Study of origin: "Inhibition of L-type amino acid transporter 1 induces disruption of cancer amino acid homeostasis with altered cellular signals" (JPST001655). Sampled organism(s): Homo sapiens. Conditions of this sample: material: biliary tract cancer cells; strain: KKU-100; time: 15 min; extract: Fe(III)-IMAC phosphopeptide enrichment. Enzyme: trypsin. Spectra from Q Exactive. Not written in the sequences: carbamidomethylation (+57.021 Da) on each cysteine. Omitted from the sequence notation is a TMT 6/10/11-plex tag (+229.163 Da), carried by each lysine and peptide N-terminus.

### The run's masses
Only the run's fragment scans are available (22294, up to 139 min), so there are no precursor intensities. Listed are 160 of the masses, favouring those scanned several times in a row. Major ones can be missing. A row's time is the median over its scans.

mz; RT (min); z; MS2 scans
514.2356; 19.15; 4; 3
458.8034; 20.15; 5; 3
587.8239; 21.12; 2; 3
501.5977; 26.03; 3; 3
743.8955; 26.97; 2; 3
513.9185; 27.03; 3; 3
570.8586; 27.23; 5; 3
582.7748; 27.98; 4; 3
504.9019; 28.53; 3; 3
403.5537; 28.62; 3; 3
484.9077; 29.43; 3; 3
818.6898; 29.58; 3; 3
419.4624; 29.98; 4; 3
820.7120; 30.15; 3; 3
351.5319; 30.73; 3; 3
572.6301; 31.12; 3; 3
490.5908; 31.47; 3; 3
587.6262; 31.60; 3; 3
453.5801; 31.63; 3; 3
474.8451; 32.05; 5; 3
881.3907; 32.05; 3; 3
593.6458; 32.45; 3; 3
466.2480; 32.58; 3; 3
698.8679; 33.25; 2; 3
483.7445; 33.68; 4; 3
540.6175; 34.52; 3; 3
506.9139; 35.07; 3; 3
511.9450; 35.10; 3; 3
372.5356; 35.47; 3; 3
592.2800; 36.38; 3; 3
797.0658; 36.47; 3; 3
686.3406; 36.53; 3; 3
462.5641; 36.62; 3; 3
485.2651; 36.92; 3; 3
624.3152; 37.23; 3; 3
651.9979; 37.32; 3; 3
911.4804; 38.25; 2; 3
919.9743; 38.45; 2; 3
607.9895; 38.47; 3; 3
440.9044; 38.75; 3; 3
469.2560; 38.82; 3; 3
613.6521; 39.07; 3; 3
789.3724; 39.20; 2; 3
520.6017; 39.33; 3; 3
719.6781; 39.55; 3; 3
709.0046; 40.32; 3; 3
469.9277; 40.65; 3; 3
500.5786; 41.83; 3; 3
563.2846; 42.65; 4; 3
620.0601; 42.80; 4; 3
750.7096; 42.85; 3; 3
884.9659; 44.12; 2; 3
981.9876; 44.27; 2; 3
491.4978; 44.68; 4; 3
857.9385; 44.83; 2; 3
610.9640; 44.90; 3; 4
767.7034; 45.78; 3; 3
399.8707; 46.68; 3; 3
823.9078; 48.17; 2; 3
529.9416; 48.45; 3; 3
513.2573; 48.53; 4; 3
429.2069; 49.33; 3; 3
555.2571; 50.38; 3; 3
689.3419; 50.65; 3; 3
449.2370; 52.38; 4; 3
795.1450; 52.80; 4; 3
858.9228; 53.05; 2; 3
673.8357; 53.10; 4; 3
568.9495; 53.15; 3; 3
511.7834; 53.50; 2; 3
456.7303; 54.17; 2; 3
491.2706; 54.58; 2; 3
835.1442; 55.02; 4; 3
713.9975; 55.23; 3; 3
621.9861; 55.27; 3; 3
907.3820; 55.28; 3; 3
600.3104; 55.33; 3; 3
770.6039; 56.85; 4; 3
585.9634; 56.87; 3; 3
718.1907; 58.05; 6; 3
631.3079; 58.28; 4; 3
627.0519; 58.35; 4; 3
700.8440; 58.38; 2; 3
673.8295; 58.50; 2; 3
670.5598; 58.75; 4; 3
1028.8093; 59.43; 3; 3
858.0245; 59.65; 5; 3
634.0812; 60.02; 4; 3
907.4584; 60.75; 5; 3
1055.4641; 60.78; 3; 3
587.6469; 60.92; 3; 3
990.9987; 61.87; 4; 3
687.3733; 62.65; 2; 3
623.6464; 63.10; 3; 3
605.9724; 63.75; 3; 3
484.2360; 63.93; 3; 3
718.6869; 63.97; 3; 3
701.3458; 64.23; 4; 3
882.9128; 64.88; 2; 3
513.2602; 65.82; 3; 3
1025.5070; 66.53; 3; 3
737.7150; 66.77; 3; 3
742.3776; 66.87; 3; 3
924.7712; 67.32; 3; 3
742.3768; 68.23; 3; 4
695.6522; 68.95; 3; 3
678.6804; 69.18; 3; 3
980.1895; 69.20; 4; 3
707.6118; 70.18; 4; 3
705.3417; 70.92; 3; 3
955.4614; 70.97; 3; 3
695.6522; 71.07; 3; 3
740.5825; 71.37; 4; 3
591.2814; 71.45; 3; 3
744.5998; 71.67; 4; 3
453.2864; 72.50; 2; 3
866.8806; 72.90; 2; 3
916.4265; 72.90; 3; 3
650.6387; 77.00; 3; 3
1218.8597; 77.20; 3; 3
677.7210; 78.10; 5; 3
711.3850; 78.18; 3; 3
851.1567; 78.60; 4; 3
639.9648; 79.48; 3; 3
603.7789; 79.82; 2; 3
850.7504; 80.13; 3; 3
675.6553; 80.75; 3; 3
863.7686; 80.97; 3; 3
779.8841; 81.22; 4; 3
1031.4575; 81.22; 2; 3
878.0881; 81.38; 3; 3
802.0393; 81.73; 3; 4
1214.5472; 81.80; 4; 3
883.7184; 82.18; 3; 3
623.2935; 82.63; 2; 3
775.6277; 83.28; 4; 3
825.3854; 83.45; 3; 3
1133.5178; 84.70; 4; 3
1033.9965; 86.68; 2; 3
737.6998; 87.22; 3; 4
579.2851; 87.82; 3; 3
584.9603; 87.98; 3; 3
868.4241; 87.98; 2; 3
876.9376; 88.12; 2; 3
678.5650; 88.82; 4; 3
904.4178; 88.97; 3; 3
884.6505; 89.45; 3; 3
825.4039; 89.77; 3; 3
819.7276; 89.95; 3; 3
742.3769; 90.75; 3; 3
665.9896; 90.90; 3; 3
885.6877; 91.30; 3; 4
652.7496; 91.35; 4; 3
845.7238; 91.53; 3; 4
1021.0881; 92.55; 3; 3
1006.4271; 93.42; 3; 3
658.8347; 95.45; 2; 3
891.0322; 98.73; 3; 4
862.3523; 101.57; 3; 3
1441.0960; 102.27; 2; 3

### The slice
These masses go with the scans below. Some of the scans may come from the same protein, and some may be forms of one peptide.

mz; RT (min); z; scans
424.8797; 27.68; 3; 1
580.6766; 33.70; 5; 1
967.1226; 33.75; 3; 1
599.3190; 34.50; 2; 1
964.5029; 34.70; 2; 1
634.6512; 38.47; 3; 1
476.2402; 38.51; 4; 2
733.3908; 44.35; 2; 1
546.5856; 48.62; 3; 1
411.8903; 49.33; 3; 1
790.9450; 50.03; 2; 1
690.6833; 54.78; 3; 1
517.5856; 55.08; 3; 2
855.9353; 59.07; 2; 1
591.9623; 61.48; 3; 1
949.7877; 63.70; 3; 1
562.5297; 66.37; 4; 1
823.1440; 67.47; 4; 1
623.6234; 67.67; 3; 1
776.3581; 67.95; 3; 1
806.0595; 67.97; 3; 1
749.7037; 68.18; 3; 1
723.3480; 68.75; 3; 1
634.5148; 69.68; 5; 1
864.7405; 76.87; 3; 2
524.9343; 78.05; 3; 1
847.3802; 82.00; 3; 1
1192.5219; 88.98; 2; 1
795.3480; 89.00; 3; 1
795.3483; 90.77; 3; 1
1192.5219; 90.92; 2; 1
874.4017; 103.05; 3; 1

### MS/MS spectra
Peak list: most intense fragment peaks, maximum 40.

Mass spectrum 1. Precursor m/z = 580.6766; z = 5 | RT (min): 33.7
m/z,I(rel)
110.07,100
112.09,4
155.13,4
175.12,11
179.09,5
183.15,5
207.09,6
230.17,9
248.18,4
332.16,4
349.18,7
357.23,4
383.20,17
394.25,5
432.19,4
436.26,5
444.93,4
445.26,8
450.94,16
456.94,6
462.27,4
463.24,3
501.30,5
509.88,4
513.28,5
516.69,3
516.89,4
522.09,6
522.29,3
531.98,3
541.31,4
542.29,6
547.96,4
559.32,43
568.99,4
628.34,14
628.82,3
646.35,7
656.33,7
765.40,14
Marked peaks:
| m/z | ion |
|---|---|
| 175.12 | y1 |
| 349.18 | y3 |
| 462.27 | y4 |
| 559.32 | y5 |
| 432.19 | y7++ |
| 501.30 | b2 |
| 332.16 | y3-NH3 |
| 541.31 | y5-H2O |
| 542.29 | y5-NH3 |
| 628.34 | y6-H3PO4 |
| 765.40 | y7-H3PO4 |
| 383.20 | y7-H3PO4++ |
| 110.07 | imm. H |
| 112.09 | imm. R-NH3 |
| 230.17 | cleaved tag |
Leading candidate: RDKPRS(+79.97)TS(+79.97)PAGQHHS(+79.97)PISSR, probability 0.45; else RDKPRST(+79.97)S(+79.97)PAGQHHS(+79.97)PISSR, probability 0.35; else RDKPRS(+79.97)T(+79.97)SPAGQHHS(+79.97)PISSR, probability 0.10
These differ only in where the modification sits.
Source protein: Zinc finger CCCH domain-containing protein 13 (ZC3H13, Q5T200)

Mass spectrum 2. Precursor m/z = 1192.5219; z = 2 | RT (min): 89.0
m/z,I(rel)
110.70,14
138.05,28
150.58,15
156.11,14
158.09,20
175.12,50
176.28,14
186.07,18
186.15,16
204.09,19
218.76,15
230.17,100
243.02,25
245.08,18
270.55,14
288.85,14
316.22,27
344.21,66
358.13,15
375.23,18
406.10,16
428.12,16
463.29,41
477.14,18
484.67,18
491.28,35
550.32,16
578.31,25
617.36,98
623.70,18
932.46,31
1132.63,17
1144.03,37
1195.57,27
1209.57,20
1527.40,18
Marked peaks:
| m/z | ion |
|---|---|
| 175.12 | y1 |
| 375.23 | y3 |
| 617.36 | y5 |
| 932.46 | y8 |
| 344.21 | b1 |
| 491.28 | b2 |
| 578.31 | b3 |
| 158.09 | y1-NH3 |
| 316.22 | a1 |
| 463.29 | a2 |
| 550.32 | a3 |
| 245.08 | int(DE) |
| 230.17 | cleaved tag |
Leading candidate: NFSCGS(+79.97)VEFDEADLESLR, probability 0.85
Source protein: Pleckstrin homology-like domain family B member 2 (PHLDB2, Q86SQ0)

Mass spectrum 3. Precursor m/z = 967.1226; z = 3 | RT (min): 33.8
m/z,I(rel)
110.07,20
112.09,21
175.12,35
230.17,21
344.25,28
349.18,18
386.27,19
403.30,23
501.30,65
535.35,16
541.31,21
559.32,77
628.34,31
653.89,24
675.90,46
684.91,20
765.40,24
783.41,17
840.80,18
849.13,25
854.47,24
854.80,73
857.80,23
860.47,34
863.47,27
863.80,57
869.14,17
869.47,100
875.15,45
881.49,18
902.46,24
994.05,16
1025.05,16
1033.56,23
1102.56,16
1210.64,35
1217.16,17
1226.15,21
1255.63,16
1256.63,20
Marked peaks:
| m/z | ion |
|---|---|
| 175.12 | y1 |
| 349.18 | y3 |
| 559.32 | y5 |
| 386.27 | b1 |
| 501.30 | b2 |
| 541.31 | y5-H2O |
| 628.34 | y6-H3PO4 |
| 765.40 | y7-H3PO4 |
| 902.46 | y8-H3PO4 |
| 1255.63 | y12-H3PO4 |
| 110.07 | imm. H |
| 112.09 | imm. R-NH3 |
| 230.17 | cleaved tag |
| 1256.63 | y12-H3PO4 isotope |
Leading candidate: RDKPRS(+79.97)TS(+79.97)PAGQHHS(+79.97)PISSR, probability 0.45; else RDKPRST(+79.97)S(+79.97)PAGQHHS(+79.97)PISSR, probability 0.30; else RDKPRS(+79.97)T(+79.97)SPAGQHHS(+79.97)PISSR, probability 0.05
These differ only in where the modification sits.
Source protein: Zinc finger CCCH domain-containing protein 13 (ZC3H13, Q5T200)

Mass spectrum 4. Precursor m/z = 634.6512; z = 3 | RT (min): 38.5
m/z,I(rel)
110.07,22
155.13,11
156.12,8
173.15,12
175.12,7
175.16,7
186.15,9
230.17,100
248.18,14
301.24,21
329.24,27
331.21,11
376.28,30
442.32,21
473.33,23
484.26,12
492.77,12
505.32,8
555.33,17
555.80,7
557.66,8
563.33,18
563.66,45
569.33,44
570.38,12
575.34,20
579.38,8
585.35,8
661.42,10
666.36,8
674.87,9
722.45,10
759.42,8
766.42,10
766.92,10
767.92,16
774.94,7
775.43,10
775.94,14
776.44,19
Marked peaks:
| m/z | ion |
|---|---|
| 376.28 | y1 |
| 505.32 | y2 |
| 661.42 | y3 |
| 331.21 | y3++ |
| 329.24 | b1 |
| 442.32 | b2 |
| 579.38 | b3 |
| 759.42 | y4-NH3 |
| 301.24 | a1 |
| 110.07 | imm. H |
| 230.17 | cleaved tag |
Leading candidate: VLHS(+79.97)GS(+79.97)RDREK, probability 0.99
Source protein: Zinc finger CCCH domain-containing protein 13 (ZC3H13, Q5T200)

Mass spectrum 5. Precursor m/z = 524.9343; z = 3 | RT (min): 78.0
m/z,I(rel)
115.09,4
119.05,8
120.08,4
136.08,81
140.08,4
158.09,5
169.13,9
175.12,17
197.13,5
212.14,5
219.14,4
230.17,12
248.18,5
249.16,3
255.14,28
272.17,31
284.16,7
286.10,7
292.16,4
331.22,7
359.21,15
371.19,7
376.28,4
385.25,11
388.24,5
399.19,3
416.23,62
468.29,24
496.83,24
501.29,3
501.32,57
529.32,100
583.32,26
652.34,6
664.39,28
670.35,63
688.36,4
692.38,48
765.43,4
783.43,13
Marked peaks:
| m/z | ion |
|---|---|
| 175.12 | y1 |
| 272.17 | y2 |
| 385.25 | y3 |
| 359.21 | b1 |
| 416.23 | b2 |
| 529.32 | b3 |
| 692.38 | b4 |
| 158.09 | y1-NH3 |
| 255.14 | y2-NH3 |
| 468.29 | y4-H3PO4 |
| 583.32 | y5-H3PO4 |
| 292.16 | y5-H3PO4++ |
| 670.35 | y6-H3PO4 |
| 783.43 | y7-H3PO4 |
| 331.22 | a1 |
| 388.24 | a2 |
| 501.32 | a3 |
| 664.39 | a4 |
| 136.08 | imm. Y |
| 230.17 | cleaved tag |
Leading candidate: EGLYLSDT(+79.97)LPR, probability 0.99
Source protein: Pleckstrin homology-like domain family B member 2 (PHLDB2, Q86SQ0)

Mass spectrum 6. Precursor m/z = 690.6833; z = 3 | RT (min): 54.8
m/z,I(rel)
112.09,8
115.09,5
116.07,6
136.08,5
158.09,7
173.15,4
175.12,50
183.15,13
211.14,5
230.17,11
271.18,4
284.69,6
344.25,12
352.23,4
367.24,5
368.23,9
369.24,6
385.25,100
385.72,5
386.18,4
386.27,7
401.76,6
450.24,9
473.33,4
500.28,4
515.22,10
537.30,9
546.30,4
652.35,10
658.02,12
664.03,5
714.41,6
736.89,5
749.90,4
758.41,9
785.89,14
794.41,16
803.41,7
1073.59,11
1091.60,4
Marked peaks:
| m/z | ion |
|---|---|
| 175.12 | y1 |
| 385.25 | y3 |
| 500.28 | y4 |
| 385.72 | y6++ |
| 450.24 | y7++ |
| 386.27 | b1 |
| 158.09 | y1-NH3 |
| 271.18 | y2-NH3 |
| 367.24 | y3-H2O |
| 368.23 | y3-NH3 |
| 284.69 | b3-H3PO4++ |
| 1073.59 | b7-H3PO4 |
| 537.30 | b7-H3PO4++ |
| 736.89 | b10-H3PO4++ |
| 794.41 | b11-H3PO4++ |
| 658.02 | precursor-H3PO4+++ |
| 183.15 | int(PI-CO) |
| 211.14 | int(PI) |
| 386.18 | int(NRD) |
| 515.22 | int(DENR) |
| 112.09 | imm. R-NH3 |
| 136.08 | imm. Y |
| 230.17 | cleaved tag |
Leading candidate: RIS(+79.97)YVQDENRDPIR, probability 0.99
Source protein: Inner centromere protein (INCENP, Q9NQS7)

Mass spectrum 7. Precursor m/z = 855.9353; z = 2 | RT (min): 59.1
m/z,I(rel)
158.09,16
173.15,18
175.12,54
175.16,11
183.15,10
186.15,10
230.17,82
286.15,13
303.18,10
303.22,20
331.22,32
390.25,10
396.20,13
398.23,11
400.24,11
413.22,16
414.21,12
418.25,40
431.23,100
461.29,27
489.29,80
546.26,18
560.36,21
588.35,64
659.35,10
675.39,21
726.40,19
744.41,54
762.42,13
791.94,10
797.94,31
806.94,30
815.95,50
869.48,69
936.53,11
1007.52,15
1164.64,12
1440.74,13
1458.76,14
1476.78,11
Marked peaks:
| m/z | ion |
|---|---|
| 175.12 | y1 |
| 303.18 | y2 |
| 431.23 | y3 |
| 546.26 | y4 |
| 659.35 | y5 |
| 869.48 | y7 |
| 331.22 | b1 |
| 418.25 | b2 |
| 489.29 | b3 |
| 588.35 | b4 |
| 675.39 | b5 |
| 158.09 | y1-NH3 |
| 286.15 | y2-NH3 |
| 413.22 | y3-H2O |
| 414.21 | y3-NH3 |
| 400.24 | b2-H2O |
| 744.41 | b6-H3PO4 |
| 303.22 | a1 |
| 390.25 | a2 |
| 461.29 | a3 |
| 560.36 | a4 |
| 806.94 | precursor-H3PO4++ |
| 230.17 | cleaved tag |
Leading candidate: TSAVSS(+79.97)PLLDQQR, probability 0.99
Source protein: Zinc finger CCCH domain-containing protein 13 (ZC3H13, Q5T200)

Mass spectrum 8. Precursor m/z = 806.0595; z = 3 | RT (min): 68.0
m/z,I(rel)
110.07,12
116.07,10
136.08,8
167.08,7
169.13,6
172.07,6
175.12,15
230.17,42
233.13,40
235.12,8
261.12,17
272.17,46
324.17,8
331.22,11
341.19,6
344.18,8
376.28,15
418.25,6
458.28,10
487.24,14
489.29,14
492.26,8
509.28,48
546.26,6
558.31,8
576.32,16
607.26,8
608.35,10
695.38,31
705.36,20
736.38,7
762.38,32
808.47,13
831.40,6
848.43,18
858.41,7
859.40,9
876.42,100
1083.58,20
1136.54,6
Marked peaks:
| m/z | ion |
|---|---|
| 175.12 | y1 |
| 272.17 | y2 |
| 607.26 | y5 |
| 331.22 | b1 |
| 418.25 | b2 |
| 489.29 | b3 |
| 576.32 | b4 |
| 705.36 | b5 |
| 762.38 | b6 |
| 876.42 | b7 |
| 1136.54 | b9 |
| 341.19 | y3-H3PO4 |
| 509.28 | y5-H3PO4 |
| 608.35 | y6-H3PO4 |
| 695.38 | y7-H3PO4 |
| 808.47 | y8-H3PO4 |
| 1083.58 | y11-H3PO4 |
| 558.31 | b4-H2O |
| 858.41 | b7-H2O |
| 859.40 | b7-NH3 |
| 848.43 | a7 |
| 172.07 | int(GN) |
| 233.13 | int(PY-CO) |
| 261.12 | int(PY) |
| 136.08 | imm. Y |
| 230.17 | cleaved tag |
Leading candidate: TSASEGNPYVSSTLSVPAS(+79.97)PR, probability 0.99
Source protein: Pleckstrin homology-like domain family B member 2 (PHLDB2, Q86SQ0)

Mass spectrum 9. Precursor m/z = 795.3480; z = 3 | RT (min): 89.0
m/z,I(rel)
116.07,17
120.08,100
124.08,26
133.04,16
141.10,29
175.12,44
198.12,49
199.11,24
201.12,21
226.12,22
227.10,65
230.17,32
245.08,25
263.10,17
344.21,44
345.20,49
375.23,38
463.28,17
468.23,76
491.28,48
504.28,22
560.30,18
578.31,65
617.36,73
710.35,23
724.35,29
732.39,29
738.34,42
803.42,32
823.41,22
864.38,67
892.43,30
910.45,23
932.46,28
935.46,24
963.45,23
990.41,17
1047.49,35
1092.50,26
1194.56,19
Same neutral mass as scan 2, at another charge and at about the same time. Shared peaks include that scan's b1, b2, b3, y1, y3, y5 and y8.
Marked peaks:
| m/z | ion |
|---|---|
| 175.12 | y1 |
| 375.23 | y3 |
| 504.28 | y4 |
| 617.36 | y5 |
| 732.39 | y6 |
| 803.42 | y7 |
| 932.46 | y8 |
| 1047.49 | y9 |
| 1194.56 | y10 |
| 344.21 | b1 |
| 491.28 | b2 |
| 578.31 | b3 |
| 738.34 | b4 |
| 560.30 | b3-H2O |
| 864.38 | b6-H3PO4 |
| 963.45 | b7-H3PO4 |
| 1092.50 | b8-H3PO4 |
| 463.28 | a2 |
| 710.35 | a4 |
| 201.12 | int(SL) |
| 245.08 | int(DE) |
| 263.10 | int(FD) |
| 120.08 | imm. F |
| 133.04 | imm. C(cam) |
| 230.17 | cleaved tag |
Leading candidate: NFSCGS(+79.97)VEFDEADLESLR, probability 0.99
Source protein: Pleckstrin homology-like domain family B member 2 (PHLDB2, Q86SQ0)

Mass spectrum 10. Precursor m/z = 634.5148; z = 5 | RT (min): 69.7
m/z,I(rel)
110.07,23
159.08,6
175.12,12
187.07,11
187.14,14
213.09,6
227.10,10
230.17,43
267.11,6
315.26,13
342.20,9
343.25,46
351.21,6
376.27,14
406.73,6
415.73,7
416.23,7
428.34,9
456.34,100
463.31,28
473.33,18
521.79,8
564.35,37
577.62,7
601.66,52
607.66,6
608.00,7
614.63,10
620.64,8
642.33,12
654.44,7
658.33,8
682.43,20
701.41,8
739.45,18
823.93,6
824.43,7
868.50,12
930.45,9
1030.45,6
Marked peaks:
| m/z | ion |
|---|---|
| 376.27 | y1 |
| 463.31 | y2 |
| 564.35 | y3 |
| 701.41 | y4 |
| 351.21 | y4++ |
| 415.73 | y5++ |
| 343.25 | b1 |
| 456.34 | b2 |
| 682.43 | b4 |
| 739.45 | b5 |
| 868.50 | b6 |
| 342.20 | y4-H2O++ |
| 406.73 | y5-H2O++ |
| 930.45 | y12-H3PO4++ |
| 315.26 | a1 |
| 428.34 | a2 |
| 654.44 | a4 |
| 159.08 | int(EG-CO) |
| 187.07 | int(EG) |
| 227.10 | int(PE) |
| 267.11 | int(EH) |
| 110.07 | imm. H |
| 230.17 | cleaved tag |
Leading candidate: LLPEGEETLES(+79.97)DDEKDEHTSK, probability 0.80; else LLPEGEET(+79.97)LESDDEKDEHTSK, probability 0.20
These differ only in where the modification sits.
Source protein: UPF0690 protein C1orf52 (C1orf52, Q8N6N3)

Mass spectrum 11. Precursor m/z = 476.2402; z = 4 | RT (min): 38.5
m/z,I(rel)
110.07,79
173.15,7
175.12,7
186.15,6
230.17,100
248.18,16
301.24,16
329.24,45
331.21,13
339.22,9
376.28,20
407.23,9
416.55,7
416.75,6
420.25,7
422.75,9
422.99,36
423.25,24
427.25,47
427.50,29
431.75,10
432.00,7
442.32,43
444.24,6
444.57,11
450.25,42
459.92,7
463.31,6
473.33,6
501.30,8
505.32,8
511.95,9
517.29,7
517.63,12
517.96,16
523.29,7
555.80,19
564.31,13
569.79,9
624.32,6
Same neutral mass as scan 4, in a different charge state and at about the same time. Recurring here: that scan's b1, b2, y1, y2 and y3++.
Marked peaks:
| m/z | ion |
|---|---|
| 376.28 | y1 |
| 505.32 | y2 |
| 331.21 | y3++ |
| 329.24 | b1 |
| 442.32 | b2 |
| 301.24 | a1 |
| 110.07 | imm. H |
| 230.17 | cleaved tag |
Leading candidate: VLHS(+79.97)GS(+79.97)RDREK, probability 0.99
Source protein: Zinc finger CCCH domain-containing protein 13 (ZC3H13, Q5T200)

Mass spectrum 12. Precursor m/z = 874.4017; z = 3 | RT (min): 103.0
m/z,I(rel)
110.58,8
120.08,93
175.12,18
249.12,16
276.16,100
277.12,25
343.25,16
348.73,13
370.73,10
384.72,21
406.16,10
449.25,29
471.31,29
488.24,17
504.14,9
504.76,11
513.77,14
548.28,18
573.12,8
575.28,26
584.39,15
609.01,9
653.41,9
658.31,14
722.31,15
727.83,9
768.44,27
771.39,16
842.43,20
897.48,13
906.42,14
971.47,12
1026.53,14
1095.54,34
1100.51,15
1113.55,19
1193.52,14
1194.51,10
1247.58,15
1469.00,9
Marked peaks:
| m/z | ion |
|---|---|
| 175.12 | y1 |
| 276.16 | y2 |
| 488.24 | y4 |
| 575.28 | y5 |
| 722.31 | y6 |
| 906.42 | y8 |
| 343.25 | b1 |
| 471.31 | b2 |
| 584.39 | b3 |
| 658.31 | y6-CH4SO |
| 771.39 | y7-CH4SO |
| 842.43 | y8-CH4SO |
| 971.47 | y9-CH4SO |
| 1100.51 | y10-CH4SO |
| 1247.58 | y11-CH4SO |
| 653.41 | b4-H3PO4 |
| 768.44 | b5-H3PO4 |
| 897.48 | b6-H3PO4 |
| 1026.53 | b7-H3PO4 |
| 1113.55 | b8-H3PO4 |
| 1193.52 | b8-H2O |
| 1194.51 | b8-NH3 |
| 249.12 | int(FE-CO) |
| 277.12 | int(FE) |
| 406.16 | int(FEE) |
| 120.08 | imm. F |
Leading candidate: LQLS(+79.97)DEESVFEEALM(+15.99)SPDTR, probability 0.99
Source protein: Pleckstrin homology-like domain family B member 2 (PHLDB2, Q86SQ0)

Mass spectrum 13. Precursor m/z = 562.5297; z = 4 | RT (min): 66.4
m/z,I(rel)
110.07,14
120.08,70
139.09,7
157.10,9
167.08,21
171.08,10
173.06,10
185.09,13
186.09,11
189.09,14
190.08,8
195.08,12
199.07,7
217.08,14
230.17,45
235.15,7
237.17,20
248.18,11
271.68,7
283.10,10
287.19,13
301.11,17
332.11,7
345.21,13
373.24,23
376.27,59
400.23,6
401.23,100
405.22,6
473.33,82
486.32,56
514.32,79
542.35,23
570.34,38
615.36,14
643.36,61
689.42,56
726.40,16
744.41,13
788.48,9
Marked peaks:
| m/z | ion |
|---|---|
| 376.27 | y1 |
| 473.33 | y2 |
| 237.17 | y2++ |
| 287.19 | b1 |
| 401.23 | b2 |
| 514.32 | b3 |
| 643.36 | b4 |
| 744.41 | b5 |
| 542.35 | y3-H3PO4 |
| 271.68 | y3-H3PO4++ |
| 689.42 | y4-H3PO4 |
| 345.21 | y4-H3PO4++ |
| 788.48 | y5-H3PO4 |
| 726.40 | b5-H2O |
| 373.24 | a2 |
| 486.32 | a3 |
| 615.36 | a4 |
| 171.08 | int(TS-H2O) |
| 173.06 | int(DG) |
| 186.09 | int(GQ) |
| 189.09 | int(TS) |
| 199.07 | int(SE-H2O) |
| 217.08 | int(SE) |
| 301.11 | int(DGQ) |
| 332.11 | int(SED) |
| 120.08 | imm. F |
| 230.17 | cleaved tag |
Leading candidate: GNIETTSEDGQVFS(+79.97)PK, probability 0.99
Source protein: Zinc finger CCCH domain-containing protein 13 (ZC3H13, Q5T200)

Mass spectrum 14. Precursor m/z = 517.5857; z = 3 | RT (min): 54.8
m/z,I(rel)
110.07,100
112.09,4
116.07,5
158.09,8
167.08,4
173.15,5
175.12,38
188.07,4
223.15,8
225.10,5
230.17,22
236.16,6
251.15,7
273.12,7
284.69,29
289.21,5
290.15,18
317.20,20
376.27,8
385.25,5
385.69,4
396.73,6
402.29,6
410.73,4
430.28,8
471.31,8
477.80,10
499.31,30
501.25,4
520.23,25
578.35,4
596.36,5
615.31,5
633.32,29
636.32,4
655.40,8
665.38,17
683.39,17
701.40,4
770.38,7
Marked peaks:
| m/z | ion |
|---|---|
| 175.12 | y1 |
| 290.15 | y2 |
| 520.23 | y4 |
| 633.32 | y5 |
| 770.38 | y6 |
| 385.69 | y6++ |
| 317.20 | b1 |
| 430.28 | b2 |
| 158.09 | y1-NH3 |
| 273.12 | y2-NH3 |
| 615.31 | y5-H2O |
| 499.31 | b3-H3PO4 |
| 596.36 | b4-H3PO4 |
| 683.39 | b5-H3PO4 |
| 410.73 | b6-H3PO4++ |
| 289.21 | a1 |
| 402.29 | a2 |
| 223.15 | int(HL-CO) |
| 225.10 | int(SH) |
| 251.15 | int(HL) |
| 110.07 | imm. H |
| 112.09 | imm. R-NH3 |
| 230.17 | cleaved tag |
Leading candidate: SLS(+79.97)PSHLTEDR, probability 0.98
Source protein: Zinc finger CCCH domain-containing protein 13 (ZC3H13, Q5T200)

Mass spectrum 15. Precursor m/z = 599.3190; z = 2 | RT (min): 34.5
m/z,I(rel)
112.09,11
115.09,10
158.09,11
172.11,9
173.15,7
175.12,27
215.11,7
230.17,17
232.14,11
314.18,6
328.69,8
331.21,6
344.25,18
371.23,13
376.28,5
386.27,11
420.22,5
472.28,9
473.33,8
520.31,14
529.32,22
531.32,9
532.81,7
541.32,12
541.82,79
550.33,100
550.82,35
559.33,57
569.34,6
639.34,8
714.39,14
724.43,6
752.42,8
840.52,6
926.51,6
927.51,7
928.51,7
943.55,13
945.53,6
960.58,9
Marked peaks:
| m/z | ion |
|---|---|
| 175.12 | y1 |
| 232.14 | y2 |
| 331.21 | y3 |
| 531.32 | y5 |
| 386.27 | b1 |
| 158.09 | y1-NH3 |
| 215.11 | y2-NH3 |
| 314.18 | y3-NH3 |
| 714.39 | y7-H3PO4 |
| 569.34 | b3-H3PO4 |
| 328.69 | b4-H3PO4++ |
| 550.33 | precursor-H3PO4++ |
| 112.09 | imm. R-NH3 |
| 230.17 | cleaved tag |
Leading candidate: RNS(+79.97)SIVGR, probability 0.95
Source protein: Dedicator of cytokinesis protein 7 (DOCK7, Q96N67)

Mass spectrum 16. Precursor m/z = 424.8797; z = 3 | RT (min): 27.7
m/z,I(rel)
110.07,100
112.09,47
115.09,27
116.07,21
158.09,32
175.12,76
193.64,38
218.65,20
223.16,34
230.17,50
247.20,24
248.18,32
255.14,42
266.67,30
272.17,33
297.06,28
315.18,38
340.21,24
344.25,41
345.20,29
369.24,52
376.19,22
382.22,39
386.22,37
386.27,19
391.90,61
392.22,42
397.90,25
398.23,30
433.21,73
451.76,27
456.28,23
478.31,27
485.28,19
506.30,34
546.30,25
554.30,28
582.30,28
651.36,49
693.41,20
Marked peaks:
| m/z | ion |
|---|---|
| 175.12 | y1 |
| 376.19 | y3 |
| 433.21 | y4 |
| 546.30 | y5 |
| 386.27 | b1 |
| 193.64 | b1++ |
| 158.09 | y1-NH3 |
| 456.28 | b2-NH3 |
| 315.18 | b4-H3PO4++ |
| 392.22 | precursor-H3PO4+++ |
| 112.09 | imm. R-NH3 |
| 230.17 | cleaved tag |
Leading candidate: RSSS(+79.97)LGSNR, probability 0.70; else RSS(+79.97)SLGSNR, probability 0.25
These differ only in where the modification sits.
Source protein: Zinc finger CCCH domain-containing protein 13 (ZC3H13, Q5T200)

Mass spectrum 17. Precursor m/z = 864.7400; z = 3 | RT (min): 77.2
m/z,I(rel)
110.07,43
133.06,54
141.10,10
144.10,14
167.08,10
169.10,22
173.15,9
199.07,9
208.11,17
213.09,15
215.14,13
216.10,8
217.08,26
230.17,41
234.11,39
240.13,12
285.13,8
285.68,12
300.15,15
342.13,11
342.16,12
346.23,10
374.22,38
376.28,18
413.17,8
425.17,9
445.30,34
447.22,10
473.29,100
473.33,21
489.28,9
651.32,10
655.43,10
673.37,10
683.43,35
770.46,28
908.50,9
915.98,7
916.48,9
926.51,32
Marked peaks: no ion series assigned
Leading candidate: none found

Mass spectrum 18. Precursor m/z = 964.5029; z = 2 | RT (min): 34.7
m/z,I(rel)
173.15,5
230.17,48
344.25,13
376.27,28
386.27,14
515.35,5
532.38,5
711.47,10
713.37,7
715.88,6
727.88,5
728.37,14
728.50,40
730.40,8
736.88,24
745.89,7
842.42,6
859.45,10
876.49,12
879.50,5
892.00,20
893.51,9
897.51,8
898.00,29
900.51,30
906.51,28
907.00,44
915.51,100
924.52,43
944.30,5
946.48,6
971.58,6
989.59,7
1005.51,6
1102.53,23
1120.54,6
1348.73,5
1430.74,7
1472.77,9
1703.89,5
Marked peaks:
| m/z | ion |
|---|---|
| 376.27 | y1 |
| 532.38 | y2 |
| 728.50 | y4 |
| 386.27 | b1 |
| 730.40 | b4 |
| 859.45 | b5 |
| 946.48 | b6 |
| 515.35 | y2-NH3 |
| 711.47 | y4-NH3 |
| 971.58 | y7-H3PO4 |
| 842.42 | b5-NH3 |
| 1102.53 | b8-H3PO4 |
| 727.88 | b11-H3PO4++ |
| 915.51 | precursor-H3PO4++ |
| 230.17 | cleaved tag |
Leading candidate: RNTEESSS(+79.97)PVRK, probability 0.95
Source protein: Zinc finger CCCH domain-containing protein 13 (ZC3H13, Q5T200)

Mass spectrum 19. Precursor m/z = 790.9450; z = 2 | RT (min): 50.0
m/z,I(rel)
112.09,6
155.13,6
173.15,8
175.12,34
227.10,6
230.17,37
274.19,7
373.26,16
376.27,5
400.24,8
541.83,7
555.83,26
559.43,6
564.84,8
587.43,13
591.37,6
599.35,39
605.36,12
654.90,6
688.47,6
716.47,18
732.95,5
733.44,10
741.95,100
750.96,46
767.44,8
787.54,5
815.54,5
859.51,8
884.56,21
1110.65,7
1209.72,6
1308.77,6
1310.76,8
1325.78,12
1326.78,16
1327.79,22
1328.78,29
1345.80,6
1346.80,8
Marked peaks:
| m/z | ion |
|---|---|
| 175.12 | y1 |
| 274.19 | y2 |
| 373.26 | y3 |
| 599.35 | y5 |
| 587.43 | b1 |
| 716.47 | b2 |
| 815.54 | b3 |
| 767.44 | y7-H3PO4 |
| 884.56 | b4-H3PO4 |
| 1110.65 | b6-H3PO4 |
| 555.83 | b6-H3PO4++ |
| 1209.72 | b7-H3PO4 |
| 605.36 | b7-H3PO4++ |
| 654.90 | b8-H3PO4++ |
| 559.43 | a1 |
| 688.47 | a2 |
| 787.54 | a3 |
| 741.95 | precursor-H3PO4++ |
| 227.10 | int(PE) |
| 112.09 | imm. R-NH3 |
| 230.17 | cleaved tag |
Leading candidate: KEVS(+79.97)PEVVR, probability 0.99
Source protein: Zinc finger CCCH domain-containing protein 13 (ZC3H13, Q5T200)

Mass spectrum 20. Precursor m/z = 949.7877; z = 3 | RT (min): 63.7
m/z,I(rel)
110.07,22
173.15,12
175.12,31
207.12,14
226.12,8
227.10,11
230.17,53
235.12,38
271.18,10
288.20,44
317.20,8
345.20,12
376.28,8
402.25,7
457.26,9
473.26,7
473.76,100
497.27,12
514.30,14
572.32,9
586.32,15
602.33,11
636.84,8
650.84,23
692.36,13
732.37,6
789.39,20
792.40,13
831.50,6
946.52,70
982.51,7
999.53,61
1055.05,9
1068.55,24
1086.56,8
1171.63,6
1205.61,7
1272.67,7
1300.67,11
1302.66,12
Marked peaks:
| m/z | ion |
|---|---|
| 175.12 | y1 |
| 288.20 | y2 |
| 514.30 | y4 |
| 732.37 | y6 |
| 789.39 | y7 |
| 999.53 | y9 |
| 345.20 | b1 |
| 831.50 | b3 |
| 946.52 | b4 |
| 473.76 | b4++ |
| 1171.63 | b6 |
| 586.32 | b6++ |
| 1300.67 | b7 |
| 650.84 | b7++ |
| 271.18 | y2-NH3 |
| 497.27 | y4-NH3 |
| 1068.55 | y10-H3PO4 |
| 1205.61 | y11-H3PO4 |
| 1302.66 | y12-H3PO4 |
| 317.20 | a1 |
| 1272.67 | a7 |
| 207.12 | int(PH-CO) |
| 226.12 | int(PQ) |
| 227.10 | int(PE) |
| 235.12 | int(PH) |
| 602.33 | int(KED) |
| 110.07 | imm. H |
| 230.17 | cleaved tag |
Leading candidate: DKEDPQEM(+15.99)PHS(+79.97)PLGSMPEIR, probability 0.99
Source protein: Sp110 nuclear body protein (SP110, Q9HB58)

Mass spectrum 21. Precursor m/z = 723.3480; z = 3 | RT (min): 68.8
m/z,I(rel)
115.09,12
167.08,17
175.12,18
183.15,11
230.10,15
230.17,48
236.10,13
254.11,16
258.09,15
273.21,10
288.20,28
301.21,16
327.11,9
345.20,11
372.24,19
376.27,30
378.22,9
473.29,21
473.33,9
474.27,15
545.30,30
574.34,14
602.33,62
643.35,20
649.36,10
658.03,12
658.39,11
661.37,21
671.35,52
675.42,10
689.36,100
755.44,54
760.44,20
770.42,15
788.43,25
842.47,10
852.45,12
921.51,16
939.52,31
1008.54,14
Marked peaks:
| m/z | ion |
|---|---|
| 376.27 | y1 |
| 675.42 | y4 |
| 345.20 | b1 |
| 473.29 | y2-H2O |
| 658.39 | y4-NH3 |
| 230.17 | cleaved tag |
Leading candidate: DLES(+79.97)T(+79.97)SRDSLALDK, probability 0.15; else DLES(+79.97)TSRDS(+79.97)LALDK, probability 0.15; else DLES(+79.97)TS(+79.97)RDSLALDK, probability 0.15; else DLEST(+79.97)S(+79.97)RDSLALDK, probability 0.05
These differ only in where the modification sits.
Source protein: Zinc finger CCCH domain-containing protein 13 (ZC3H13, Q5T200), if the peptide is right

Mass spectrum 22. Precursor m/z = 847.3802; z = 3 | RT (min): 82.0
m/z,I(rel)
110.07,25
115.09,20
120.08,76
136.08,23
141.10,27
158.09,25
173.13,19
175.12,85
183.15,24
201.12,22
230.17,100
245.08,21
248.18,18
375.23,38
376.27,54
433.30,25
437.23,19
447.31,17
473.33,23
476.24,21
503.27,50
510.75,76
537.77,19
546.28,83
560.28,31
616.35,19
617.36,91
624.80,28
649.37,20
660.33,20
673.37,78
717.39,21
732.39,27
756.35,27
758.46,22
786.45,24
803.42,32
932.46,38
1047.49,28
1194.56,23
Relative to scan 2, the neutral mass is about 156.09 Da heavier. The peaks in common include that scan's y1, y3, y5 and y8.
Marked peaks:
| m/z | ion |
|---|---|
| 175.12 | y1 |
| 375.23 | y3 |
| 617.36 | y5 |
| 732.39 | y6 |
| 803.42 | y7 |
| 932.46 | y8 |
| 1047.49 | y9 |
| 1194.56 | y10 |
| 476.24 | b6++ |
| 158.09 | y1-NH3 |
| 717.39 | b4-NH3 |
| 510.75 | b7-H3PO4++ |
| 560.28 | b8-H3PO4++ |
| 624.80 | b9-H3PO4++ |
| 173.13 | int(SL-CO) |
| 201.12 | int(SL) |
| 245.08 | int(DE) |
| 120.08 | imm. F |
| 230.17 | cleaved tag |
Leading candidate: RNFSCGS(+79.97)VEFDEADLESLR, probability 0.98
Source protein: Pleckstrin homology-like domain family B member 2 (PHLDB2, Q86SQ0)

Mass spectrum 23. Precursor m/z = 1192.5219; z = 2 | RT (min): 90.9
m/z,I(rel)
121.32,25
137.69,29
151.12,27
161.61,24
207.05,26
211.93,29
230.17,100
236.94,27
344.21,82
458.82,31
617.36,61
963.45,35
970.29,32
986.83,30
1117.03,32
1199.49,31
Marked peaks:
| m/z | ion |
|---|---|
| 617.36 | y5 |
| 344.21 | b1 |
| 963.45 | b7-H3PO4 |
| 230.17 | cleaved tag |
Leading candidate: NFS(+79.97)CGSVEFDEADLESLR, probability 0.30; else NFSCGS(+79.97)VEFDEADLESLR, probability 0.25
These differ only in where the modification sits.
Source protein: Pleckstrin homology-like domain family B member 2 (PHLDB2, Q86SQ0), if the peptide is right

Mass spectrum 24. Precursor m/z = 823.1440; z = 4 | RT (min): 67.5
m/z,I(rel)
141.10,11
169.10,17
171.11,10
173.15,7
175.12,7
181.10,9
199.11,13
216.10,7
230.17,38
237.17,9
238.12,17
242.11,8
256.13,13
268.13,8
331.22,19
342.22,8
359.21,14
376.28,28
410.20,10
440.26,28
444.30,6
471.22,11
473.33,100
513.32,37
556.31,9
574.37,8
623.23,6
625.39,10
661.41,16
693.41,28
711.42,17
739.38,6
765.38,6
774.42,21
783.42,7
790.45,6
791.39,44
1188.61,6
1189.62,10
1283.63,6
Marked peaks:
| m/z | ion |
|---|---|
| 376.28 | y1 |
| 473.33 | y2 |
| 237.17 | y2++ |
| 574.37 | y3 |
| 661.41 | y4 |
| 790.45 | y5 |
| 331.22 | b1 |
| 444.30 | b2 |
| 513.32 | b3-H3PO4 |
| 711.42 | b5-H3PO4 |
| 791.39 | b5-H2O |
| 141.10 | int(PA-CO) |
| 169.10 | int(PA) |
| 171.11 | int(GI) |
| 181.10 | int(PT-H2O) |
| 199.11 | int(PT) |
| 216.10 | int(SQ) |
| 471.22 | int(PTSQG) |
| 230.17 | cleaved tag |
Leading candidate: TLS(+79.97)PTPAS(+79.97)ATAPTSQGIPTSDEESTPK, probability 0.20; else TLS(+79.97)PTPASAT(+79.97)APTSQGIPTSDEESTPK, probability 0.15; else TLS(+79.97)PTPASATAPTS(+79.97)QGIPTSDEESTPK, probability 0.15; else TLS(+79.97)PTPASATAPTSQGIPTS(+79.97)DEESTPK, probability 0.10
These differ only in where the modification sits.
Source protein: Inner centromere protein (INCENP, Q9NQS7), if the peptide is right

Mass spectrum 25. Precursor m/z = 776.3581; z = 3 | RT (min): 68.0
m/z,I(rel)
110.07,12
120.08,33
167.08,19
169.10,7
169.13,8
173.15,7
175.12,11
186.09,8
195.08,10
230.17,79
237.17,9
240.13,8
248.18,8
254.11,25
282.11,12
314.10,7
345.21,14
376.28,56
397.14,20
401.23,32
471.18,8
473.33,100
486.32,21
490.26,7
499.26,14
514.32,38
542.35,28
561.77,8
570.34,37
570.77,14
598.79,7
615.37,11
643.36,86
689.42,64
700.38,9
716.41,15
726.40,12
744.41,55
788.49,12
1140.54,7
Compared with scan 13, the neutral mass is about 79.96 Da heavier. The peaks in common include that scan's b2, b3, b4, b5, y1, y2 and y2++.
Marked peaks:
| m/z | ion |
|---|---|
| 376.28 | y1 |
| 473.33 | y2 |
| 237.17 | y2++ |
| 401.23 | b2 |
| 514.32 | b3 |
| 643.36 | b4 |
| 744.41 | b5 |
| 542.35 | y3-H3PO4 |
| 689.42 | y4-H3PO4 |
| 345.21 | y4-H3PO4++ |
| 788.49 | y5-H3PO4 |
| 726.40 | b5-H2O |
| 486.32 | a3 |
| 615.37 | a4 |
| 716.41 | a5 |
| 186.09 | int(GQ) |
| 120.08 | imm. F |
| 230.17 | cleaved tag |
Leading candidate: GNIETTS(+79.97)EDGQVFS(+79.97)PK, probability 0.65; else GNIETT(+79.97)SEDGQVFS(+79.97)PK, probability 0.30
These differ only in where the modification sits.
Source protein: Zinc finger CCCH domain-containing protein 13 (ZC3H13, Q5T200)

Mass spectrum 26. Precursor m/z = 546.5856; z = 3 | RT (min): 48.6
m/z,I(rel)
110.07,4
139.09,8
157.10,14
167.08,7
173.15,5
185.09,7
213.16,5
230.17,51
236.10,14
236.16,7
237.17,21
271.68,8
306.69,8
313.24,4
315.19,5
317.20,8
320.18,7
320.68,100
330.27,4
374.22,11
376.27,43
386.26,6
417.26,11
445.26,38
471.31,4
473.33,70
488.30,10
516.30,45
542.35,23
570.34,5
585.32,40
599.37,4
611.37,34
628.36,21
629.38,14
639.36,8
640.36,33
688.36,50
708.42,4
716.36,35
Marked peaks:
| m/z | ion |
|---|---|
| 376.27 | y1 |
| 473.33 | y2 |
| 237.17 | y2++ |
| 317.20 | b1 |
| 374.22 | b2 |
| 445.26 | b3 |
| 516.30 | b4 |
| 542.35 | y3-H3PO4 |
| 271.68 | y3-H3PO4++ |
| 629.38 | y4-H3PO4 |
| 315.19 | y4-H3PO4++ |
| 585.32 | b5-H3PO4 |
| 716.36 | b6-H3PO4 |
| 417.26 | a3 |
| 488.30 | a4 |
| 157.10 | int(PS-CO) |
| 167.08 | int(PS-H2O) |
| 185.09 | int(PS) |
| 230.17 | cleaved tag |
Leading candidate: SGAAS(+79.97)MPSS(+79.97)PK, probability 0.98
Source protein: Pleckstrin homology-like domain family B member 2 (PHLDB2, Q86SQ0)

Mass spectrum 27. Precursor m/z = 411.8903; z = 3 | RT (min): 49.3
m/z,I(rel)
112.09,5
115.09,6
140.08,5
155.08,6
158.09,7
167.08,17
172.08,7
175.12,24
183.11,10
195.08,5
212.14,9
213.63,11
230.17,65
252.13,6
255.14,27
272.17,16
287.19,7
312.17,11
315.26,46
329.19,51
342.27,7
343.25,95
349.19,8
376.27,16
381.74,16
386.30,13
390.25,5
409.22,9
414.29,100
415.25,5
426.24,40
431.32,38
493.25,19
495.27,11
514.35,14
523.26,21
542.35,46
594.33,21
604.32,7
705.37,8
Marked peaks:
| m/z | ion |
|---|---|
| 175.12 | y1 |
| 272.17 | y2 |
| 329.19 | y3 |
| 426.24 | y4 |
| 213.63 | y4++ |
| 343.25 | b1 |
| 414.29 | b2 |
| 542.35 | b3 |
| 158.09 | y1-NH3 |
| 255.14 | y2-NH3 |
| 312.17 | y3-NH3 |
| 409.22 | y4-NH3 |
| 495.27 | y5-H3PO4 |
| 594.33 | y6-H3PO4 |
| 315.26 | a1 |
| 386.30 | a2 |
| 514.35 | a3 |
| 155.08 | int(PG) |
| 252.13 | int(PGP) |
| 112.09 | imm. R-NH3 |
| 230.17 | cleaved tag |
Leading candidate: IAQVS(+79.97)PGPR, probability 0.99
Source protein: Inner centromere protein (INCENP, Q9NQS7)

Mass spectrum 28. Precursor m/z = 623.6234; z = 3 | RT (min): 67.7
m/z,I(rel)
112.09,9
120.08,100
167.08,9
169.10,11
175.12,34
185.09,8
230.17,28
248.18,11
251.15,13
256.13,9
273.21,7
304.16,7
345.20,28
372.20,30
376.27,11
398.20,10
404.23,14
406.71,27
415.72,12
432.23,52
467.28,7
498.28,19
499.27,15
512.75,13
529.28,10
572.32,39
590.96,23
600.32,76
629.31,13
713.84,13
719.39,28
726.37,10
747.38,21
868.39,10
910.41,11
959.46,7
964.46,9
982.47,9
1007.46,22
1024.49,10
Marked peaks:
| m/z | ion |
|---|---|
| 175.12 | y1 |
| 304.16 | y2 |
| 372.20 | y5++ |
| 345.20 | b1 |
| 432.23 | b2 |
| 529.28 | b3 |
| 600.32 | b4 |
| 747.38 | b5 |
| 959.46 | b7 |
| 629.31 | y4-NH3 |
| 726.37 | y5-NH3 |
| 406.71 | y6-H3PO4++ |
| 1024.49 | y8-H3PO4 |
| 512.75 | y8-H3PO4++ |
| 713.84 | y12-H3PO4++ |
| 404.23 | a2 |
| 572.32 | a4 |
| 719.39 | a5 |
| 590.96 | precursor-H3PO4+++ |
| 167.08 | int(SP-H2O) |
| 169.10 | int(PA) |
| 185.09 | int(SP) |
| 256.13 | int(SPA) |
| 112.09 | imm. R-NH3 |
| 120.08 | imm. F |
| 230.17 | cleaved tag |
Leading candidate: DSPAFPDS(+79.97)PWRER, probability 0.99
Source protein: Inner centromere protein (INCENP, Q9NQS7)

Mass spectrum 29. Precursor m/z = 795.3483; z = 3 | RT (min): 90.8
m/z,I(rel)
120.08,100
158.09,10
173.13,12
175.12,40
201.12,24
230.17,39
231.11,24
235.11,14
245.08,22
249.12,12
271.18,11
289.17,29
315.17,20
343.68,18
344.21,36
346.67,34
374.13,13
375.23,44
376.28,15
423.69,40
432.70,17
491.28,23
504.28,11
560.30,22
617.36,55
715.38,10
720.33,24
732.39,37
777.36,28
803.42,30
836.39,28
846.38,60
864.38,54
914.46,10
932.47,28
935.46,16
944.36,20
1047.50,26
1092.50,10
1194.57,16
Same precursor as scan 9, but 2 min later. A modification may sit on another residue here, which would move the fragments between the two sites. Recurring here: scan 9's y3, y4, y5, y6, y7, y8, y9 and y10.
Marked peaks:
| m/z | ion |
|---|---|
| 175.12 | y1 |
| 375.23 | y3 |
| 504.28 | y4 |
| 617.36 | y5 |
| 732.39 | y6 |
| 803.42 | y7 |
| 932.47 | y8 |
| 1047.50 | y9 |
| 1194.57 | y10 |
| 344.21 | b1 |
| 491.28 | b2 |
| 158.09 | y1-NH3 |
| 271.18 | y2-NH3 |
| 914.46 | y8-H2O |
| 560.30 | b3-H3PO4 |
| 720.33 | b4-H3PO4 |
| 777.36 | b5-H3PO4 |
| 864.38 | b6-H3PO4 |
| 944.36 | b6-H2O |
| 1092.50 | b8-H3PO4 |
| 173.13 | int(SL-CO) |
| 201.12 | int(SL) |
| 245.08 | int(DE) |
| 120.08 | imm. F |
| 230.17 | cleaved tag |
Leading candidate: NFS(+79.97)CGSVEFDEADLESLR, probability 0.99
Source protein: Pleckstrin homology-like domain family B member 2 (PHLDB2, Q86SQ0)

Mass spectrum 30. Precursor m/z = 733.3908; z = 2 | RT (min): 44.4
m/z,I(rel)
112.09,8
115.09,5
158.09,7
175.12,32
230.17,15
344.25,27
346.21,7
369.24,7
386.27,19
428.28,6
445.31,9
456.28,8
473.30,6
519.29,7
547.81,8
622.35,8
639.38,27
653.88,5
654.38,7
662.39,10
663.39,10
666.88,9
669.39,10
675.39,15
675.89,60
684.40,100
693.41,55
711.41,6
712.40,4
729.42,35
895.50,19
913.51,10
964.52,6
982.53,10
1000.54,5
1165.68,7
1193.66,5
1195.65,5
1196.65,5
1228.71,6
Marked peaks:
| m/z | ion |
|---|---|
| 175.12 | y1 |
| 519.29 | y5 |
| 729.42 | y7 |
| 386.27 | b1 |
| 473.30 | b2 |
| 158.09 | y1-NH3 |
| 711.41 | y7-H2O |
| 712.40 | y7-NH3 |
| 895.50 | y9-H3PO4 |
| 982.53 | y10-H3PO4 |
| 456.28 | b2-NH3 |
| 639.38 | b4-H3PO4 |
| 547.81 | b9-H3PO4++ |
| 445.31 | a2 |
| 684.40 | precursor-H3PO4++ |
| 112.09 | imm. R-NH3 |
| 230.17 | cleaved tag |
Leading candidate: RSPS(+79.97)PLGTSVR, probability 0.98
Source protein: Pleckstrin homology-like domain family B member 2 (PHLDB2, Q86SQ0)

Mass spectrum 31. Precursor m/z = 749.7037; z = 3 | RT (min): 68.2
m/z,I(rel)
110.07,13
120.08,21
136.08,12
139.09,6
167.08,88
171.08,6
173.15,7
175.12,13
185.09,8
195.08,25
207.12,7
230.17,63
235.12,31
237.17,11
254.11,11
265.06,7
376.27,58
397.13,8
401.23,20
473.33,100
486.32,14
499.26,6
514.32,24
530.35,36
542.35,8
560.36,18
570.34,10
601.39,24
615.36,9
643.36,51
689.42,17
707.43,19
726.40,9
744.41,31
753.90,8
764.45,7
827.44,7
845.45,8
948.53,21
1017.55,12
The same neutral mass as scan 13, at another charge, but 2 min later. A modification may sit on another residue here, which would move the fragments between the two sites. Shared peaks include that scan's b2, b3, b4, b5, y1, y2 and y2++.
Marked peaks:
| m/z | ion |
|---|---|
| 376.27 | y1 |
| 473.33 | y2 |
| 237.17 | y2++ |
| 560.36 | y3 |
| 707.43 | y4 |
| 401.23 | b2 |
| 514.32 | b3 |
| 643.36 | b4 |
| 744.41 | b5 |
| 845.45 | b6 |
| 542.35 | y3-H2O |
| 689.42 | y4-H2O |
| 726.40 | b5-H2O |
| 827.44 | b6-H2O |
| 486.32 | a3 |
| 615.36 | a4 |
| 167.08 | int(SP-H2O) |
| 185.09 | int(SP) |
| 120.08 | imm. F |
| 230.17 | cleaved tag |
Leading candidate: GNIETTS(+79.97)EDGQVFSPK, probability 0.90
Source protein: Zinc finger CCCH domain-containing protein 13 (ZC3H13, Q5T200)

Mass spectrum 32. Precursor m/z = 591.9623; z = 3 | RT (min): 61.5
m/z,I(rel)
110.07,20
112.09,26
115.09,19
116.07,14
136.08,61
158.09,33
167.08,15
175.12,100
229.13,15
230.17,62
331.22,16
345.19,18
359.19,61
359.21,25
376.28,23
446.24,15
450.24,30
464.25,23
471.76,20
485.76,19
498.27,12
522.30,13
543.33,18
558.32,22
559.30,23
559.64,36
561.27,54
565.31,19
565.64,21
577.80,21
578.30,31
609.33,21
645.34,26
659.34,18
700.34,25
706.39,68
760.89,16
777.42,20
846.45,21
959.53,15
Marked peaks:
| m/z | ion |
|---|---|
| 175.12 | y1 |
| 522.30 | y4 |
| 609.33 | y5 |
| 706.39 | y6 |
| 777.42 | y7 |
| 359.21 | b1 |
| 446.24 | b2 |
| 158.09 | y1-NH3 |
| 229.13 | y2-NH3 |
| 846.45 | y8-H3PO4 |
| 959.53 | y9-H3PO4 |
| 558.32 | y10-H3PO4++ |
| 331.22 | a1 |
| 112.09 | imm. R-NH3 |
| 136.08 | imm. Y |
| 230.17 | cleaved tag |
Leading candidate: ESNRLS(+79.97)APSYLAR with an M+1 precursor, probability 0.50; else ES(+79.97)N(+0.98)RLSAPSYLAR, probability 0.35
Source protein: Protein salvador homolog 1 (SAV1, Q9H4B6)

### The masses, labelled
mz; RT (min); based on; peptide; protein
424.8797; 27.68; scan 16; RSSS(+79.97)LGSNR (site uncertain); ZC3H13
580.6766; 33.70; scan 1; RDKPRS(+79.97)TS(+79.97)PAGQHHS(+79.97)PISSR (site uncertain); ZC3H13
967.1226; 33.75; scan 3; RDKPRS(+79.97)TS(+79.97)PAGQHHS(+79.97)PISSR (site uncertain); ZC3H13
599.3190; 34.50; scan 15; RNS(+79.97)SIVGR; DOCK7
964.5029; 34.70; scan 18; RNTEESSS(+79.97)PVRK; ZC3H13
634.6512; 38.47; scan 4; VLHS(+79.97)GS(+79.97)RDREK; ZC3H13
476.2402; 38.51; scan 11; VLHS(+79.97)GS(+79.97)RDREK; ZC3H13
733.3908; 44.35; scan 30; RSPS(+79.97)PLGTSVR; PHLDB2
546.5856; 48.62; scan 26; SGAAS(+79.97)MPSS(+79.97)PK; PHLDB2
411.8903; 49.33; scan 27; IAQVS(+79.97)PGPR; INCENP
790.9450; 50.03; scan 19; KEVS(+79.97)PEVVR; ZC3H13
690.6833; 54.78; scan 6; RIS(+79.97)YVQDENRDPIR; INCENP
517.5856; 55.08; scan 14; SLS(+79.97)PSHLTEDR; ZC3H13
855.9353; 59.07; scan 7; TSAVSS(+79.97)PLLDQQR; ZC3H13
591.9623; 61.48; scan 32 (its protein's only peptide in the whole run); ESNRLS(+79.97)APSYLAR with an M+1 precursor (modification uncertain); SAV1 (rests on one peptide)
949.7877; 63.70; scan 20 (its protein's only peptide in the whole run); DKEDPQEM(+15.99)PHS(+79.97)PLGSMPEIR; SP110 (rests on one peptide)
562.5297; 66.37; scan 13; GNIETTSEDGQVFS(+79.97)PK; ZC3H13
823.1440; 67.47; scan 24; TLS(+79.97)PTPAS(+79.97)ATAPTSQGIPTSDEESTPK (only a guess); INCENP, if the peptide is right
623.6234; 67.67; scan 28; DSPAFPDS(+79.97)PWRER; INCENP
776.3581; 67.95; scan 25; GNIETTS(+79.97)EDGQVFS(+79.97)PK (site uncertain); ZC3H13
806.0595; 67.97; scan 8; TSASEGNPYVSSTLSVPAS(+79.97)PR; PHLDB2
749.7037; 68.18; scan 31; GNIETTS(+79.97)EDGQVFSPK; ZC3H13
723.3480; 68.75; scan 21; DLES(+79.97)T(+79.97)SRDSLALDK (only a guess); ZC3H13, if the peptide is right
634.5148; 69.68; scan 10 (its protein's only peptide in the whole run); LLPEGEETLES(+79.97)DDEKDEHTSK (site uncertain); C1orf52 (rests on one peptide)
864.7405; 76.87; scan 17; unlabelled; -
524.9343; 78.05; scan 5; EGLYLSDT(+79.97)LPR; PHLDB2
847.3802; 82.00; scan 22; RNFSCGS(+79.97)VEFDEADLESLR; PHLDB2
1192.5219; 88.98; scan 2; NFSCGS(+79.97)VEFDEADLESLR; PHLDB2
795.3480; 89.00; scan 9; NFSCGS(+79.97)VEFDEADLESLR; PHLDB2
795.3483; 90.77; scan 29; NFS(+79.97)CGSVEFDEADLESLR; PHLDB2
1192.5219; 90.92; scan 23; NFS(+79.97)CGSVEFDEADLESLR (only a guess); PHLDB2, if the peptide is right
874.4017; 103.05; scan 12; LQLS(+79.97)DEESVFEEALM(+15.99)SPDTR; PHLDB2

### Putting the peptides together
- Scans 1, 3, 4, 7, 11, 13, 14, 16, 18, 19, 25 and 31: 8 peptides of Zinc finger CCCH domain-containing protein 13 (ZC3H13, Q5T200). These scans cover residues 103-114, 195-203, 237-249, 311-330, 875-885, 980-995, 1188-1196 and 1227-1237 of its 1668 residues. Scan 21 may belong here too.
- Scans 2, 5, 8, 9, 12, 22, 26, 29 and 30: 7 peptides of Pleckstrin homology-like domain family B member 2 (PHLDB2, Q86SQ0). These scans cover residues 70-80, 196-206, 316-336, 381-399, 486-505 and 891-901 of its 1253 residues. Scan 23 may belong here too.
- Scans 6, 27 and 28: 3 peptides of Inner centromere protein (INCENP, Q9NQS7). These scans cover residues 70-83 and 259-280 of its 918 residues. Scan 24 may belong here too.